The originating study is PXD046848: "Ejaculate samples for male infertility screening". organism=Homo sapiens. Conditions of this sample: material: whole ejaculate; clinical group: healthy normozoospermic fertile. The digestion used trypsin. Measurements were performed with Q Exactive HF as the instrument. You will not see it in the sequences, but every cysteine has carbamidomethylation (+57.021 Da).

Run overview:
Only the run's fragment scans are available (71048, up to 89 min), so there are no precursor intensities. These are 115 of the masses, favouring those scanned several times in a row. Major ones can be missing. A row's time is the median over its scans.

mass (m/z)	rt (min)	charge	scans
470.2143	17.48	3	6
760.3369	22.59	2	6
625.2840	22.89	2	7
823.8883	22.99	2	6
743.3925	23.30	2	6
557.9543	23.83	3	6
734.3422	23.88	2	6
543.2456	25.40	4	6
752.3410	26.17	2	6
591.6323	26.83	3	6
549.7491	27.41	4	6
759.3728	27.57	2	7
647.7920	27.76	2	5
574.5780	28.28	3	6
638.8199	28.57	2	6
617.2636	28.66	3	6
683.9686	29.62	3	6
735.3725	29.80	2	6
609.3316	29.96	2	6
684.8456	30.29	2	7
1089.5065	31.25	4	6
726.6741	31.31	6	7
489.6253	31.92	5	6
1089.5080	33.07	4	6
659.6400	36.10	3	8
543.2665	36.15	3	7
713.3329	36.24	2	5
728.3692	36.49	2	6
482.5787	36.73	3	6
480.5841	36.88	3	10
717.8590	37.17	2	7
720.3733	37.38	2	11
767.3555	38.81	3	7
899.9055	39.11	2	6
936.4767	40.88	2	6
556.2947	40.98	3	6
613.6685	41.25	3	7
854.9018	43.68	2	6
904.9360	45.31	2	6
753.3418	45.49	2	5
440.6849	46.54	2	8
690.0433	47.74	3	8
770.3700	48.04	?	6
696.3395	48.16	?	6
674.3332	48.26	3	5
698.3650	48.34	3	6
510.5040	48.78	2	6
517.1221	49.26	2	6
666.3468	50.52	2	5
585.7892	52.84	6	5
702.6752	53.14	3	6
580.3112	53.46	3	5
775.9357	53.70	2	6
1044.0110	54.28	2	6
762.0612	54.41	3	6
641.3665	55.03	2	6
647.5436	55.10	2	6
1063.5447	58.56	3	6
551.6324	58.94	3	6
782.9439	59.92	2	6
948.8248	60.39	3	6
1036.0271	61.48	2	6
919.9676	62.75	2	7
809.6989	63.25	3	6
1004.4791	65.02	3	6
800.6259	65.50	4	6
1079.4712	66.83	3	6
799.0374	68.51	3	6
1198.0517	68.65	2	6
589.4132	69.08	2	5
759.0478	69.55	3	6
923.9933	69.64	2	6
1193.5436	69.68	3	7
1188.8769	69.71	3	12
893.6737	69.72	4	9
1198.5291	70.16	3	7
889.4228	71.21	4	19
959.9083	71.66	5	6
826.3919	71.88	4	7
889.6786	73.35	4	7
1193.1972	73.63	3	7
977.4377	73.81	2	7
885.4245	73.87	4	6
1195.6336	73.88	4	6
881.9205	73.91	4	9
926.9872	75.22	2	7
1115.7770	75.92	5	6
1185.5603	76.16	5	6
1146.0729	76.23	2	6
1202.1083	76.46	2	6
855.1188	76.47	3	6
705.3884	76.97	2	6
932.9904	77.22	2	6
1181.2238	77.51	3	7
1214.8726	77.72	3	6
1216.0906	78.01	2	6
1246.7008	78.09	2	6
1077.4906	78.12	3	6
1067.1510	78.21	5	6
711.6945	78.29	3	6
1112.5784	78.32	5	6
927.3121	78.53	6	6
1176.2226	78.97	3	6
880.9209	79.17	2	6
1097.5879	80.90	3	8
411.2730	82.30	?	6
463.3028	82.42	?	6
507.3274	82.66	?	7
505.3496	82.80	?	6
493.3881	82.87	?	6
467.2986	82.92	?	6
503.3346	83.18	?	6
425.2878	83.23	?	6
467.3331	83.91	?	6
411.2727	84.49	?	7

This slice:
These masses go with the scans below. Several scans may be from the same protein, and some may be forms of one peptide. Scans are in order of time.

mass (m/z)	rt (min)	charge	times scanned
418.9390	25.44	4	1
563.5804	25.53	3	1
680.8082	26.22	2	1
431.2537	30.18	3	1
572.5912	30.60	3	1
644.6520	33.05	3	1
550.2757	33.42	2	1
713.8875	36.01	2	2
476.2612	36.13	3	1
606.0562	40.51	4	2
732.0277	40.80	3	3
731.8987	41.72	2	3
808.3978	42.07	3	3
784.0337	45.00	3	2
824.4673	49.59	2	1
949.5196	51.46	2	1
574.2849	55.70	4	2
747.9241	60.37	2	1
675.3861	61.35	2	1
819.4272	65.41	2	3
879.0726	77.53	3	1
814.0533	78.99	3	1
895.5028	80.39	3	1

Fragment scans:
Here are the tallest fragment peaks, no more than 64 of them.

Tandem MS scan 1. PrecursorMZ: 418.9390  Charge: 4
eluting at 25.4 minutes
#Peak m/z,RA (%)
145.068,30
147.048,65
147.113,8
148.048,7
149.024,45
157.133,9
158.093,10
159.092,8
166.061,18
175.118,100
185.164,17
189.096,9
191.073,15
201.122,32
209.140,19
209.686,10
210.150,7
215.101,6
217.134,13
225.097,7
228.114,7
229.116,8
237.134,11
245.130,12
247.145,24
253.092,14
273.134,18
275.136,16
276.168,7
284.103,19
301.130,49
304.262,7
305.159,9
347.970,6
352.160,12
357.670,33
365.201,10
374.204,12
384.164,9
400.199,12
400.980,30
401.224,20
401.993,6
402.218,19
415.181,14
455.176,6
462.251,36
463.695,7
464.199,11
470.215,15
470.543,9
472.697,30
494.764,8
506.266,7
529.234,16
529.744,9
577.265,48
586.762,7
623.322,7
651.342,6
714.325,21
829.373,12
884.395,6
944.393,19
Assigned peaks: no ion series assigned
What it could be: unidentified

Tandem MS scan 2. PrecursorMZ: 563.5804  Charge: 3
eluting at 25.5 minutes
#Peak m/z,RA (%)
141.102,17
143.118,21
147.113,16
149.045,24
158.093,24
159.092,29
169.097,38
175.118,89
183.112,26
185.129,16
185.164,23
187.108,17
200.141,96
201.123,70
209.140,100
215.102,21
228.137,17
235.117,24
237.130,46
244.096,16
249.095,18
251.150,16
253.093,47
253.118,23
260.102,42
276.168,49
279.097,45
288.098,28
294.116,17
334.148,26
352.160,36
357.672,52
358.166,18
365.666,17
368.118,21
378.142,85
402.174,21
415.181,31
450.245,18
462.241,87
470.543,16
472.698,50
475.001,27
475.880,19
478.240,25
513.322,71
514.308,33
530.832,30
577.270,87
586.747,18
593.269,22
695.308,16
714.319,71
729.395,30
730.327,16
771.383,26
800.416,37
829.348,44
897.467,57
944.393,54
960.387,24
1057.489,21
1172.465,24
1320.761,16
Assigned peaks: no ion series assigned
What it could be: unknown

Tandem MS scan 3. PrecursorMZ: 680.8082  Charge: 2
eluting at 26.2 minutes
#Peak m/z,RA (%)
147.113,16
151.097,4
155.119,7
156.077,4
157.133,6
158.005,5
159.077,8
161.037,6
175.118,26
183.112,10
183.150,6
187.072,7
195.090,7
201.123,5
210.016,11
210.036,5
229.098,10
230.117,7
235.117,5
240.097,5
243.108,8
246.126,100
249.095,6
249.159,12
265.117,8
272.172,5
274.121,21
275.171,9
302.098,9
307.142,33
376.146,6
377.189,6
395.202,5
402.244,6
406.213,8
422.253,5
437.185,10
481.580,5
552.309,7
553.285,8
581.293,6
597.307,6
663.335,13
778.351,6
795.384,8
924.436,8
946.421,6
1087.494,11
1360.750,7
Assigned peaks:
y1	147.113
y2	307.142
y3	406.213
y4	553.285
y6	795.384
y7	924.436
y8	1087.494
b2	274.121
b3	437.185
y6-NH3	778.351
a2	246.126
int. QN	243.108
What it could be: {"CLYEQNFVCK": "99%"}
Protein: Kunitz-type protease inhibitor 1 (SPINT1, O43278)

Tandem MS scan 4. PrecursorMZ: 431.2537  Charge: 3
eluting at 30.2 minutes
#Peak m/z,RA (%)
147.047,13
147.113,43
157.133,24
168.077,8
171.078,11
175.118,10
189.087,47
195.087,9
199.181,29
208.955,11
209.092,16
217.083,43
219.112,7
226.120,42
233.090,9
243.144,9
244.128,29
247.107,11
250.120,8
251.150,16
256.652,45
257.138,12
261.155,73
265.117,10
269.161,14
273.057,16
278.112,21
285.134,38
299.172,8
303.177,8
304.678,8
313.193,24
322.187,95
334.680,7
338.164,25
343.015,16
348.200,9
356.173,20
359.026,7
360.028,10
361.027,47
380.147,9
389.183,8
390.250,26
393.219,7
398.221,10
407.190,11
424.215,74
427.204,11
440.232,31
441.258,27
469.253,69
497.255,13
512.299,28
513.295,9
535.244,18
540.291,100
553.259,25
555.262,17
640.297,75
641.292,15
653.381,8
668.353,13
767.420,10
Assigned peaks:
y1	175.118
y3	303.177
y4	440.232
y5	555.262
y6	668.353
y6++	334.680
y7	767.420
a2	199.181
What it could be: {"LIQGLVLDHGAR": "90%"}
Protein: T-complex protein 1 subunit zeta-2 (CCT6B, Q92526)
Another precursor seems to contribute: ALHFAISEYNK (3+), giving y1 147.113, y2 261.155, b3 322.187, y3 424.215, b4 469.253, b5 540.291, y4 553.259, y5 640.297, b6 653.381

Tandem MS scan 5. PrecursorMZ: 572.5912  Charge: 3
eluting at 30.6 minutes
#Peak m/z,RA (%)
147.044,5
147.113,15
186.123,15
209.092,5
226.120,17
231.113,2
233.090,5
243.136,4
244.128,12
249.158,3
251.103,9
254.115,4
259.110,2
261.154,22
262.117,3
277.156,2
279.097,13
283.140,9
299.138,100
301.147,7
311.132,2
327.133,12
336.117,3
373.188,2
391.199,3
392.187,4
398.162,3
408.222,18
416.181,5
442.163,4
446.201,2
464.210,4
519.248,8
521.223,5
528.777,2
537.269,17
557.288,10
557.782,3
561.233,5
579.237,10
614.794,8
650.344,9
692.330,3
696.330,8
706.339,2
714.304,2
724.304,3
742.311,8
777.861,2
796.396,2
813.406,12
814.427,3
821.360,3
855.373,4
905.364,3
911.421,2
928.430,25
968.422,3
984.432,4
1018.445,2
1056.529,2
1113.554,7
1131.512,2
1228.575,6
Assigned peaks: no ion series assigned
What it could be: unknown

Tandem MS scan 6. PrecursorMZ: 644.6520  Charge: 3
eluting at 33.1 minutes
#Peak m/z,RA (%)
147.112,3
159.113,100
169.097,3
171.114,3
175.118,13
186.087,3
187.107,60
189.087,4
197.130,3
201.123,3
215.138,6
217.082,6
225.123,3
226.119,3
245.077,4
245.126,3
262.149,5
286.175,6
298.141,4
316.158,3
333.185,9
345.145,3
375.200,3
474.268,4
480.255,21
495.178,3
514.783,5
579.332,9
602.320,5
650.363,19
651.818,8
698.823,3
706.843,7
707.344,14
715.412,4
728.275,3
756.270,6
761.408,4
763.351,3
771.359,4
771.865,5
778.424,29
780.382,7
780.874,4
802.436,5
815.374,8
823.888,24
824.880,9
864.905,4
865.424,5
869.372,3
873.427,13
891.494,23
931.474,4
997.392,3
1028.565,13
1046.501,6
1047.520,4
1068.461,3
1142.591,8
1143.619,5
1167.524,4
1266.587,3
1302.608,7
Assigned peaks:
y1	175.118
y2	262.149
y3	333.185
y4	480.255
y5	579.332
y6	650.363
y7	778.424
y8	891.494
y9	1028.565
y9++	514.783
y10	1142.591
y11++	651.818
y13++	780.382
y14++	823.888
y15++	873.427
b2	187.107
b3	286.175
y2-NH3	245.126
y3-NH3	316.158
y7-NH3	761.408
y12-H2O++	706.843
y12-NH3++	707.344
y13-H2O++	771.359
y13-NH3++	771.865
y14-NH3++	815.374
y15-NH3++	864.905
b2-H2O	169.097
a2	159.113
int. AV	171.114
int. SE-CO	189.087
int. SE	217.082
What it could be: {"SVVSEQCNHLQAVFASR": "99%"}
Protein: Glypican-4 (GPC4, O75487)

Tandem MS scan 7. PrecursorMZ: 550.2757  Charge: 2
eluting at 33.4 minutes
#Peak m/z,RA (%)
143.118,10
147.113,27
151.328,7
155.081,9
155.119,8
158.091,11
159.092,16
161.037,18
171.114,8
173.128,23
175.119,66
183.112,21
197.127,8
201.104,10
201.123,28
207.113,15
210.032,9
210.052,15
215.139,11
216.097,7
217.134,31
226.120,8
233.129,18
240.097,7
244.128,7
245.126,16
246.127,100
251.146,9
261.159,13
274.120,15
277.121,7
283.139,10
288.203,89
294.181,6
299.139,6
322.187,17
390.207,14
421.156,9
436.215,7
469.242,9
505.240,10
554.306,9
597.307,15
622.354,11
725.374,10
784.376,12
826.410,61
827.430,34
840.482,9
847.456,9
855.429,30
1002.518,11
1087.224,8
Assigned peaks:
y1	175.119
y2	322.187
y4	597.307
y5	725.374
y6	826.410
b2	274.120
y1-NH3	158.091
a2	246.127
int. TQQF	505.240
What it could be: {"CITQQFFR": "90%"}
Protein: EF-hand calcium-binding domain-containing protein 4B (CRACR2A, Q9BSW2)

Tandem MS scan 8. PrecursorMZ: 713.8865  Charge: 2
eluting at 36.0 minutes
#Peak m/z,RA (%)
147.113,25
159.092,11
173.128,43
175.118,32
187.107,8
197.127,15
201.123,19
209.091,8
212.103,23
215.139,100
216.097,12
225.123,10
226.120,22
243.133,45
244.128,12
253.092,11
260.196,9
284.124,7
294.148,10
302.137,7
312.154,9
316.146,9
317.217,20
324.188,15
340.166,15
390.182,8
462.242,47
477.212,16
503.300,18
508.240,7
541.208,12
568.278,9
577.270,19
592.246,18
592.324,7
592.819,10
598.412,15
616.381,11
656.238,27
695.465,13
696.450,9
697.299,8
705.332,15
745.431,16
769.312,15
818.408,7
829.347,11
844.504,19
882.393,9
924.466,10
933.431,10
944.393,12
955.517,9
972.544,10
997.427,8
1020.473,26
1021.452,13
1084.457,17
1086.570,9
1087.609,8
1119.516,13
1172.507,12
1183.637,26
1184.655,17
Assigned peaks:
y1	147.113
y2	260.196
y3	317.217
y4	503.300
y5	616.381
y6	745.431
y7	844.504
y8	972.544
y10	1183.637
y10++	592.324
b2	244.128
b8	924.466
y8-NH3	955.517
b2-H2O	226.120
W immonium	159.092
What it could be: {"KDPNQVELWGLK": "99%"}
Protein: Kunitz-type protease inhibitor 1 (SPINT1, O43278)
Another precursor seems to contribute: EIVSDLIDSCM[+15.9949]K (2+), giving b2 243.133, y2 294.148, y4 541.208, y5 656.238, y8 997.427, y9 1084.457

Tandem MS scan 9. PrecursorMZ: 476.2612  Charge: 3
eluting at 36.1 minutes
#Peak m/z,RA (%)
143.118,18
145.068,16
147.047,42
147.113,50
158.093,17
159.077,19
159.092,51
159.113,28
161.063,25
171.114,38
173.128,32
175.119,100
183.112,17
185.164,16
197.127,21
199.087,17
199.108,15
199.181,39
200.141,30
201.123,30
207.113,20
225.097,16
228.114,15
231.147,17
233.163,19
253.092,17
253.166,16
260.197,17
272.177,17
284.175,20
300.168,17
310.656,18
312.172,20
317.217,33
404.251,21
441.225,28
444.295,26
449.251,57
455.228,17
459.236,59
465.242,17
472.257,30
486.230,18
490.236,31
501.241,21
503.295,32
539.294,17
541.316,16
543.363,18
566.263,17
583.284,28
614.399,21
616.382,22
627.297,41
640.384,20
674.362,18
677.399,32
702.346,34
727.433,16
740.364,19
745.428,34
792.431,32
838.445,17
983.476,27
Same neutral mass as scan 8, in a different charge state and at about the same time. Recurring here: scan 8's y1, y2, y3, y4, y5 and y6.
Assigned peaks:
y1	147.113
y2	260.197
y3	317.217
y3++	159.113
y4	503.295
y5	616.382
y6	745.428
b4	455.228
b4++	228.114
b5	583.284
b5-NH3	566.263
W immonium	159.092
What it could be: {"KDPNQVELWGLK": "99%"}
Protein: Kunitz-type protease inhibitor 1 (SPINT1, O43278)

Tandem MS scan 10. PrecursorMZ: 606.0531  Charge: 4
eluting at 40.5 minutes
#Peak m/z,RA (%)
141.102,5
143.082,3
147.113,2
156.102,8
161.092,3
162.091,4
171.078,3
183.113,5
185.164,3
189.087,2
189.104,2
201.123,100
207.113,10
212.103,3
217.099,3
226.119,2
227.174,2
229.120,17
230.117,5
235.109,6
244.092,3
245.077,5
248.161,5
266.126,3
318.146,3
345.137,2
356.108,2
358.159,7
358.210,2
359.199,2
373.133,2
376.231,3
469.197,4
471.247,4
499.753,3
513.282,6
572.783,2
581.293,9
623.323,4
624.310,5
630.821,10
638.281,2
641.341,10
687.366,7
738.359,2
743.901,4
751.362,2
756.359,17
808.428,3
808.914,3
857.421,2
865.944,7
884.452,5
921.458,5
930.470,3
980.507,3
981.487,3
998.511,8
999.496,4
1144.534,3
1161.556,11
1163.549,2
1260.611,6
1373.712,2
Assigned peaks:
y1	147.113
y11++	581.293
y12++	630.821
b10	1161.556
b11	1260.611
y2-NH3	201.123
b10-NH3	1144.534
What it could be: {"ATFIADNELWVVTSFMAYGSAK": "40%"}
Protein: STE20-related kinase adapter protein alpha (STRADA, Q7RTN6), if the peptide is right

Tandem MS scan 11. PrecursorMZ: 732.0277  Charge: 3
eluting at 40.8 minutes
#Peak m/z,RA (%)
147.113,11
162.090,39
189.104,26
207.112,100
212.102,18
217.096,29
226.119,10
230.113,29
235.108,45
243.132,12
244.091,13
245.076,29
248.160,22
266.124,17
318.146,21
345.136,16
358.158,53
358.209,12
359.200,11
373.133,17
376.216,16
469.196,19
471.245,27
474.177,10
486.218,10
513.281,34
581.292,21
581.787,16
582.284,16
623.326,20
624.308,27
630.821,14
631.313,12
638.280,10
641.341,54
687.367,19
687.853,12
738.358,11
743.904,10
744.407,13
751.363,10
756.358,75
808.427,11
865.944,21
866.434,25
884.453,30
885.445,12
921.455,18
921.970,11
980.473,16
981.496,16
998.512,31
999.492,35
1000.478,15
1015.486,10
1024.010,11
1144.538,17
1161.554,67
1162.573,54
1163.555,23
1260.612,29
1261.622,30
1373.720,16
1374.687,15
Assigned peaks: no ion series assigned
What it could be: unassigned

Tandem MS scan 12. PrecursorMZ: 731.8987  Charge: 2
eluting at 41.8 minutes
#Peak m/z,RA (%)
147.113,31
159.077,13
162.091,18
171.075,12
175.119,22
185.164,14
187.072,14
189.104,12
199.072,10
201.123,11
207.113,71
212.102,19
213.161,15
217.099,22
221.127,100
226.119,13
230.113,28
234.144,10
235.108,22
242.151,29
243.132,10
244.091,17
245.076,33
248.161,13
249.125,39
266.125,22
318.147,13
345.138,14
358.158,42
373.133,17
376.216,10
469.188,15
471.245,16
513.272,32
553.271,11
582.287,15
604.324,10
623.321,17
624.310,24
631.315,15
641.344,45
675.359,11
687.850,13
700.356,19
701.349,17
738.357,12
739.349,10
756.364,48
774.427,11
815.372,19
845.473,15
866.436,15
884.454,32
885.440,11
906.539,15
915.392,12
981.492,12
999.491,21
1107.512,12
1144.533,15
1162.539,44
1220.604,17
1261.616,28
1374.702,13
Assigned peaks:
y1	147.113
y2	234.144
y6	604.324
y7	675.359
y8	774.427
y9	845.473
b2	249.125
a2	221.127
What it could be: {"TFAQGLAVAGDVVSK": "99%"}
Protein: Glypican-4 (GPC4, O75487)

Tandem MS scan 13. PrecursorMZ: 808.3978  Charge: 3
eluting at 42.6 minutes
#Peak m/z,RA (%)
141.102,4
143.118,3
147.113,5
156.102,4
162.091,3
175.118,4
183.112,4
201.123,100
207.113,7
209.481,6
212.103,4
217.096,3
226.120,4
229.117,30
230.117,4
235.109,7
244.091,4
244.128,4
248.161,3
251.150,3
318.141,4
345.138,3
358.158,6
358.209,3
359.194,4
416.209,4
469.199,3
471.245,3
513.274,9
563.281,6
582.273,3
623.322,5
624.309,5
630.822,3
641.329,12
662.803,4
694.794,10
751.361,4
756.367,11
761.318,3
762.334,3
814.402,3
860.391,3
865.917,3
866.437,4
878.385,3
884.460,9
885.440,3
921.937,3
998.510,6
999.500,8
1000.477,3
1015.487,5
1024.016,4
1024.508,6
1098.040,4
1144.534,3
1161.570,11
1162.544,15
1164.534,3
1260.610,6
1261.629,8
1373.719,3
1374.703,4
Assigned peaks: no ion series assigned
What it could be: unassigned

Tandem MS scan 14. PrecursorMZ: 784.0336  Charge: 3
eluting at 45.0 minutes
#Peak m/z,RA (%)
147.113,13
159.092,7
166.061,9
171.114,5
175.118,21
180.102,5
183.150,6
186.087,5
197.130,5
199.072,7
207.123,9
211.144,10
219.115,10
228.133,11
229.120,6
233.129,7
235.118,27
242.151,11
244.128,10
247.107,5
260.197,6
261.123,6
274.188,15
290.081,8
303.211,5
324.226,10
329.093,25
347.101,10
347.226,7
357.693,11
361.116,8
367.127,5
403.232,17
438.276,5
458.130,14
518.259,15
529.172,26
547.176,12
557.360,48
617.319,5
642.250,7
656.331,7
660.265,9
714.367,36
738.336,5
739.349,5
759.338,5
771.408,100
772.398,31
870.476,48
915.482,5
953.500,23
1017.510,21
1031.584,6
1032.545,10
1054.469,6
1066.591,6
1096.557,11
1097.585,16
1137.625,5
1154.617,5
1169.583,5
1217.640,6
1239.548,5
Assigned peaks:
y1	175.118
y2	274.188
y3	403.232
y4	518.259
y5	617.319
y6	714.367
y6++	357.693
y7	771.408
y8	870.476
y9	1017.510
y11	1217.640
b3	347.101
b5	547.176
b6	660.265
b7	759.338
y10-CH4SO	1066.591
b3-H2O	329.093
b4-H2O	458.130
b5-H2O	529.172
b6-H2O	642.250
int. PV	197.130
int. EV	229.120
int. CE	290.081
int. CEA	361.116
What it could be: {"EGCEAIVDTGTSLM[+15.9949]VGPVDEVR": "99%"}
Protein: Cathepsin D (CTSD, P07339)

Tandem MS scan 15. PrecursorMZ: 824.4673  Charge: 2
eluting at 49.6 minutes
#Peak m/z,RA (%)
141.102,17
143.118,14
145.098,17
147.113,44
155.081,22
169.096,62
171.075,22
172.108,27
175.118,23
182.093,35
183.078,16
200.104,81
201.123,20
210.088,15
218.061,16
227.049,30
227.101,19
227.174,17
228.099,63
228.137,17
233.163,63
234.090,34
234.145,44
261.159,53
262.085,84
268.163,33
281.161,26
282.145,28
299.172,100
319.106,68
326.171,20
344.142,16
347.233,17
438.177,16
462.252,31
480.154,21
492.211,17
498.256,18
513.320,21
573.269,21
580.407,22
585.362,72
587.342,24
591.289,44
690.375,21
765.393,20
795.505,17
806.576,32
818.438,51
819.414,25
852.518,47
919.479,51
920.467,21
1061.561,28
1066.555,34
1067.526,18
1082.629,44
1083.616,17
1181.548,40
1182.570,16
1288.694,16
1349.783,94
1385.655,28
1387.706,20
Assigned peaks:
y1	147.113
y5	585.362
y7	795.505
y8	852.518
y10	1082.629
y13	1349.783
b2	200.104
b3	299.172
b2-H2O	182.093
b2-NH3	183.078
b3-H2O	281.161
b3-NH3	282.145
a2	172.108
int. PEV	326.171
int. PAVTE	498.256
What it could be: {"QAVPAVTEGPIPEVLK": "90%"}
Protein: Cathepsin D (CTSD, P07339)

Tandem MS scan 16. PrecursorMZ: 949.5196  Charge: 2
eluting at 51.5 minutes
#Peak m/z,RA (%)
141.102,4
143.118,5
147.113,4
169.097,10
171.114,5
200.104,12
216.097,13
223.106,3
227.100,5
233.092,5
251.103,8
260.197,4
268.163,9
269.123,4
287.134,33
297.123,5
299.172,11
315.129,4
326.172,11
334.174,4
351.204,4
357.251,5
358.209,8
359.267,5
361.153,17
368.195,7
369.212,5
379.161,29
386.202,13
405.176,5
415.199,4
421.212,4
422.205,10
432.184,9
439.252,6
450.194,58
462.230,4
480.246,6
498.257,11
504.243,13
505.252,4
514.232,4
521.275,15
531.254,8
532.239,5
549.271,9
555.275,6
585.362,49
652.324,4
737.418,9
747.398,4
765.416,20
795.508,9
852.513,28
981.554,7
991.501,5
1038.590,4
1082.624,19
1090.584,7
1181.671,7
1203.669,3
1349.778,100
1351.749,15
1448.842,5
Against scan 15, this peptide measures about 250.10 Da heavier. Shared peaks include scan 15's y1, y5, y7, y8, y10 and y13. Shifted by that mass: scan 15's b3 to 549.271 (b5 here).
Assigned peaks:
y1	147.113
y2	260.197
y3	359.267
y5	585.362
y7	795.508
y8	852.513
y9	981.554
y10	1082.624
y11	1181.671
y13	1349.778
y14	1448.842
b2	251.103
b3	379.161
b4	450.194
b5	549.271
b2-H2O	233.092
b3-H2O	361.153
b4-H2O	432.184
b5-H2O	531.254
b5-NH3	532.239
a2	223.106
a4	422.205
a5	521.275
int. PA-CO	141.102
int. AV-CO	143.118
int. PA	169.097
int. AV	171.114
int. QA	200.104
int. SQ	216.097
int. SQA-H2O	269.123
int. SQA	287.134
int. QAV	299.172
int. PEV	326.172
int. PAVT	369.212
int. SQAV	386.202
int. IPEV	439.252
int. PAVTE	498.257
int. PAVTEG	555.275
What it could be: {"YSQAVPAVTEGPIPEVLK": "99%"}
Protein: Cathepsin D (CTSD, P07339)

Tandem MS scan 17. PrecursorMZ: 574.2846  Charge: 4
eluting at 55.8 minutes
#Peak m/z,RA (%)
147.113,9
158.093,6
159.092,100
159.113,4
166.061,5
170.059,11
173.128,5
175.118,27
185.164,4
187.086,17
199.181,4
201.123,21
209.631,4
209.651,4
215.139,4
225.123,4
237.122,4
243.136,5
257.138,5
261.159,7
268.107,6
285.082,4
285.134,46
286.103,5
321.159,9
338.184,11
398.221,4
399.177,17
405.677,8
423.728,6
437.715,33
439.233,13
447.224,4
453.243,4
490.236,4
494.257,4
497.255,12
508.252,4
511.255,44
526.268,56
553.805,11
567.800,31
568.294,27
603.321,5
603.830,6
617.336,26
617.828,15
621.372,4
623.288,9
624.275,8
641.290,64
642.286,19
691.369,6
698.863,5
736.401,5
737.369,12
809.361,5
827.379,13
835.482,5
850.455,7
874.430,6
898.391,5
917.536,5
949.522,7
Assigned peaks:
y1	175.118
y2	338.184
y3	439.233
y4	526.268
y5	641.290
y6	827.379
y7	898.391
b2	285.134
b3	399.177
b6	737.369
b7	874.430
b7++	437.715
b8++	511.255
b9++	567.800
b10++	617.336
b11++	698.863
y1-NH3	158.093
y2-NH3	321.159
y4-H2O	508.252
y5-H2O	623.288
y5-NH3	624.275
y6-H2O	809.361
y6-NH3++	405.677
a2	257.138
int. FL	261.159
int. IHF	398.221
int. NPQI	453.243
W immonium	159.092
What it could be: {"FHNPQIHFLVYAWDSTYR": "99%"}
Protein: Cadherin-1 (CDH1, P12830)

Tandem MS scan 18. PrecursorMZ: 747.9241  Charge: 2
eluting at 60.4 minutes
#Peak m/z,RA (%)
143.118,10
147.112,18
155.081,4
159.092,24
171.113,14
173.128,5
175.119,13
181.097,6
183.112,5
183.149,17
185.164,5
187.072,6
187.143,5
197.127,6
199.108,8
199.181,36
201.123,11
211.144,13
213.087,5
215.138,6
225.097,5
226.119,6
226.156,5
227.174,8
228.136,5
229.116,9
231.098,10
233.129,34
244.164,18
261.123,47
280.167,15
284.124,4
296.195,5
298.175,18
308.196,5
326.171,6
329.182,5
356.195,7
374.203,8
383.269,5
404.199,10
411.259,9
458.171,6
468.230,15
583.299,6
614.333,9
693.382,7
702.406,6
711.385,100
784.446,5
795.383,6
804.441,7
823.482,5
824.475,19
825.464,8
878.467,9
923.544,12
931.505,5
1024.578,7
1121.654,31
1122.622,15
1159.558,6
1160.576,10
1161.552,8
Assigned peaks:
y1	147.112
y2	244.164
y3	404.199
y5	614.333
y6	711.385
y6++	356.195
y7	824.475
y8	923.544
y9	1024.578
y10	1121.654
b2	261.123
b3	374.203
b7	784.446
y2-H2O	226.156
a2	233.129
int. PT-CO	171.113
int. TV-CO	173.128
int. PT-H2O	181.097
int. TV-H2O	183.112
int. PL-CO	183.149
int. PT	199.108
int. TV	201.123
int. PL	211.144
int. PTV-H2O	280.167
int. PTV	298.175
int. PLP	308.196
int. LPTV	411.259
What it could be: {"YPLPTVLPPLCPK": "99%"}
Protein: Ciliary microtubule inner protein 2C (CIMIP2C, A6NJV1)

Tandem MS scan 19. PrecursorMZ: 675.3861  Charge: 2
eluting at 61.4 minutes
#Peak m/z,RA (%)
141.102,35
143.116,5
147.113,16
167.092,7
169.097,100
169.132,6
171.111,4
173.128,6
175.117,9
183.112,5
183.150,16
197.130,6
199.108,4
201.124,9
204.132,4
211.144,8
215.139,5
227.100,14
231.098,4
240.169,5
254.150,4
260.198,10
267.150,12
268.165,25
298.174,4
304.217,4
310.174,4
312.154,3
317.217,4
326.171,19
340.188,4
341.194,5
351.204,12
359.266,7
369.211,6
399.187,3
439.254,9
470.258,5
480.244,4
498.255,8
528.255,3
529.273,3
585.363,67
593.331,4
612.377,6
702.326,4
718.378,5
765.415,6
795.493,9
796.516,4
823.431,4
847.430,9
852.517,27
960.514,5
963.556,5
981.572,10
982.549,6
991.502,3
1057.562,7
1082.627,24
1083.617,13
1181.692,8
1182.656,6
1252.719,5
Compared with scan 15, the neutral mass is about 298.16 Da lighter. Shared peaks include that scan's y1, y5, y7, y8 and y10.
Assigned peaks:
y1	147.113
y2	260.198
y3	359.266
y5	585.363
y7	795.493
y8	852.517
y9	981.572
y10	1082.627
y11	1181.692
y12	1252.719
b2	169.097
b3	268.165
b4	369.211
b5	498.255
b8	765.415
b10	991.502
y9-H2O	963.556
b4-H2O	351.204
b5-H2O	480.244
a2	141.102
a3	240.169
a5	470.258
int. AV-CO	143.116
int. AV	171.111
int. VT-CO	173.128
int. VT-H2O	183.112
int. PI-CO	183.150
int. VT	201.124
int. PI	211.144
int. TE	231.098
int. PEV	326.171
int. IPE	340.188
int. IPEV	439.254
What it could be: {"PAVTEGPIPEVLK": "99%"}
Protein: Cathepsin D (CTSD, P07339)

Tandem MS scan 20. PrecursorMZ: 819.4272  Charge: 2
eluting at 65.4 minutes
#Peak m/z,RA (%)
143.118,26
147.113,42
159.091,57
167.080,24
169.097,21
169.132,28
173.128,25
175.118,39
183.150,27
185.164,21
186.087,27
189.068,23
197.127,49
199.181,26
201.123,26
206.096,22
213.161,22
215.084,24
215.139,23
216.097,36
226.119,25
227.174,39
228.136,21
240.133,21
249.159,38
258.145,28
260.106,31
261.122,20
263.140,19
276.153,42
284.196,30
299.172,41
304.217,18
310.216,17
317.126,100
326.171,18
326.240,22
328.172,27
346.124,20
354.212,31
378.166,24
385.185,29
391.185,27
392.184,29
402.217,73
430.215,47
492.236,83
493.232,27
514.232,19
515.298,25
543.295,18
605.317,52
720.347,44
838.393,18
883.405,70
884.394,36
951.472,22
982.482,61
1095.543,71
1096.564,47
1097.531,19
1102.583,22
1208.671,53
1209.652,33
Assigned peaks:
y1	147.113
y2	276.153
y3	391.185
y4	492.236
y5	605.317
y6	720.347
y7	883.405
y8	982.482
y9	1095.543
b3	260.106
b4	317.126
b5	430.215
b6	543.295
y2-H2O	258.145
a5	402.217
a6	515.298
int. GII	284.196
int. TDE	346.124
int. VYD	378.166
int. YDI	392.184
int. YDIT	493.232
What it could be: {"GAMGIILVYDITDEK": "99%"}
Protein: Ras-related protein Rab-13 (RAB13, P51153)

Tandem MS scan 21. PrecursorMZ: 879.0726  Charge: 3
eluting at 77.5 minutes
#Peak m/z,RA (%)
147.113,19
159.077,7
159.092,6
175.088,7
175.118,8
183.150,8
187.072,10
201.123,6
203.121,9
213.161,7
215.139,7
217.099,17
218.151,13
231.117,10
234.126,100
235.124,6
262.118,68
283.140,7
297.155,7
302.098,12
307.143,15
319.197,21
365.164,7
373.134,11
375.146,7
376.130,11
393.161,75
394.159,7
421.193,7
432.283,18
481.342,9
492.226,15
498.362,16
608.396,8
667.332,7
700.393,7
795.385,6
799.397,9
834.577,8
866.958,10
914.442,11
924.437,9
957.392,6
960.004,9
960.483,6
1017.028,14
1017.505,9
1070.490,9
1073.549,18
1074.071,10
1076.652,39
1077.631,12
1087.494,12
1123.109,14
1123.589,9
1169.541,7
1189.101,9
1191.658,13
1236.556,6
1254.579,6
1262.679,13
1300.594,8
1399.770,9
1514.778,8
Compared with scan 3, the neutral mass is about 1274.59 Da heavier. The peaks in common include that scan's y1, y2, y6, y7 and y8.
Assigned peaks:
y1	147.113
y2	307.143
y5	667.332
y6	795.385
y7	924.437
y8	1087.494
b2	187.072
b3	302.098
b4	373.134
a2	159.077
What it could be: {"GEDAIAACFLINCLYEQNFVCK": "90%"}
Protein: Kunitz-type protease inhibitor 1 (SPINT1, O43278)

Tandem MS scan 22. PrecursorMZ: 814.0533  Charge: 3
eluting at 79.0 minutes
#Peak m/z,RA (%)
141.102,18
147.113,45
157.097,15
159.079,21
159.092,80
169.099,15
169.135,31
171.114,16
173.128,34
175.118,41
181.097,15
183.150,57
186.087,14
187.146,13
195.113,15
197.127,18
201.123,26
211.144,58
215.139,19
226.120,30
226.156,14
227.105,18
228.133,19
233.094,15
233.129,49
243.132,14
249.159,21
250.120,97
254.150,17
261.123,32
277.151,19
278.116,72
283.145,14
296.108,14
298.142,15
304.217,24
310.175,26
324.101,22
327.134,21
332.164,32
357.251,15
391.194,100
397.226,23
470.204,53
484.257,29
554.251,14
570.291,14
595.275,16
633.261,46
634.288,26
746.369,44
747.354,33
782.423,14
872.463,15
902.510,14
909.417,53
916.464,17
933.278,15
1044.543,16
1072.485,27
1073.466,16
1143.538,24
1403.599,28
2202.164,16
Assigned peaks:
y1	147.113
y2	310.175
y3	470.204
y4	633.261
y5	746.369
y6	909.417
y7	1072.485
y8	1143.538
b2	278.116
b3	391.194
b4	554.251
b5-NH3	634.288
a2	250.120
int. PIW	397.226
int. PIWS	484.257
W immonium	159.092
What it could be: {"NYLYPIWSPYAYYLYCYK": "99%"}
Protein: Ornithine decarboxylase antizyme 3 (OAZ3, Q9UMX2)

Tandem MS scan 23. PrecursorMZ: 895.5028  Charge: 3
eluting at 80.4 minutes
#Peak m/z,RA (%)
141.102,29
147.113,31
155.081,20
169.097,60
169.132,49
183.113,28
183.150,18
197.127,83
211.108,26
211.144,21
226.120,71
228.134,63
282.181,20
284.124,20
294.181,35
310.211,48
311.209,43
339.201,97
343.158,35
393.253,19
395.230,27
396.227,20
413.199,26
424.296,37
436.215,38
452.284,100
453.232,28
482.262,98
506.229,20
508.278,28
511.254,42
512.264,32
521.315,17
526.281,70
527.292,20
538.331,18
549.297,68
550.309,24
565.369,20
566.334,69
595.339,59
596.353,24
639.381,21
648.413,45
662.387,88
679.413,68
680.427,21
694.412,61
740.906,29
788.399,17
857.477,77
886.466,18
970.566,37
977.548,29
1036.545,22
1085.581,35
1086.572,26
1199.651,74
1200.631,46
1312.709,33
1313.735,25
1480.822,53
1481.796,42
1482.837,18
Assigned peaks:
y1	147.113
y2	294.181
y3	395.230
y4	482.262
y5	595.339
y6	694.412
y7	857.477
y8	970.566
y9	1085.581
y10	1199.651
y11	1312.709
y13	1480.822
y13++	740.906
b2	228.134
b6	566.334
b7	679.413
y6-NH3++	339.201
b2-NH3	211.108
b5-NH3	436.215
b6-NH3	549.297
b7-NH3	662.387
a6	538.331
int. PA-CO	141.102
int. PG	155.081
int. PA	169.097
int. PV-CO	169.132
int. LP-CO	183.150
int. PV	197.127
int. LP	211.144
int. PGA	226.120
int. PAL	282.181
int. DPA	284.124
int. LPV	310.211
int. LND	343.158
int. PALN	396.227
int. PGALL	452.284
int. PALND	511.254
What it could be: {"LNPGALLPVLTDPALNDLYVISTFK": "99%"}
Protein: Thrombospondin-4 (THBS4, P35443)

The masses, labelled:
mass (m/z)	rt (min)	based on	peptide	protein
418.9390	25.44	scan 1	unknown	-
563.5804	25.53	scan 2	unknown	-
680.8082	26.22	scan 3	CLYEQNFVCK	SPINT1
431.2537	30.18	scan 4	LIQGLVLDHGAR	CCT6B
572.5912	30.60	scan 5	unknown	-
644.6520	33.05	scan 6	SVVSEQCNHLQAVFASR	GPC4
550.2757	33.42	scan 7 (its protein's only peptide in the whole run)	CITQQFFR	CRACR2A (rests on one peptide)
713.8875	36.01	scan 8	KDPNQVELWGLK	SPINT1
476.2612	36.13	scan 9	KDPNQVELWGLK	SPINT1
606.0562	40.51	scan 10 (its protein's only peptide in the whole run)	ATFIADNELWVVTSFMAYGSAK (only a guess)	STRADA, if the peptide is right (rests on one peptide)
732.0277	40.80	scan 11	unknown	-
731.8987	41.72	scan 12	TFAQGLAVAGDVVSK	GPC4
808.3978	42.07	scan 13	unknown	-
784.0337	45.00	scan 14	EGCEAIVDTGTSLM[+15.9949]VGPVDEVR	CTSD
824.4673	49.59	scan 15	QAVPAVTEGPIPEVLK	CTSD
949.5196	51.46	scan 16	YSQAVPAVTEGPIPEVLK	CTSD
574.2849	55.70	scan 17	FHNPQIHFLVYAWDSTYR	CDH1
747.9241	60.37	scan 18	YPLPTVLPPLCPK	CIMIP2C
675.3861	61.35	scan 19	PAVTEGPIPEVLK	CTSD
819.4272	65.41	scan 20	GAMGIILVYDITDEK	RAB13
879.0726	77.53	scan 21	GEDAIAACFLINCLYEQNFVCK	SPINT1
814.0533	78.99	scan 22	NYLYPIWSPYAYYLYCYK	OAZ3
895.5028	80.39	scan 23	LNPGALLPVLTDPALNDLYVISTFK	THBS4

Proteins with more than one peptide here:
- Scans 3, 8, 9 and 21: 3 peptides of Kunitz-type protease inhibitor 1 (SPINT1, O43278). These scans cover residues 109-130 and 203-214 of its 529 residues.
- Scans 6 and 12: 2 peptides of Glypican-4 (GPC4, O75487). These scans cover residues 85-101 and 220-234 of its 556 residues.
- Scans 14, 15, 16 and 19: 4 peptides of Cathepsin D (CTSD, P07339). These scans cover residues 55-72 and 288-309 of its 412 residues.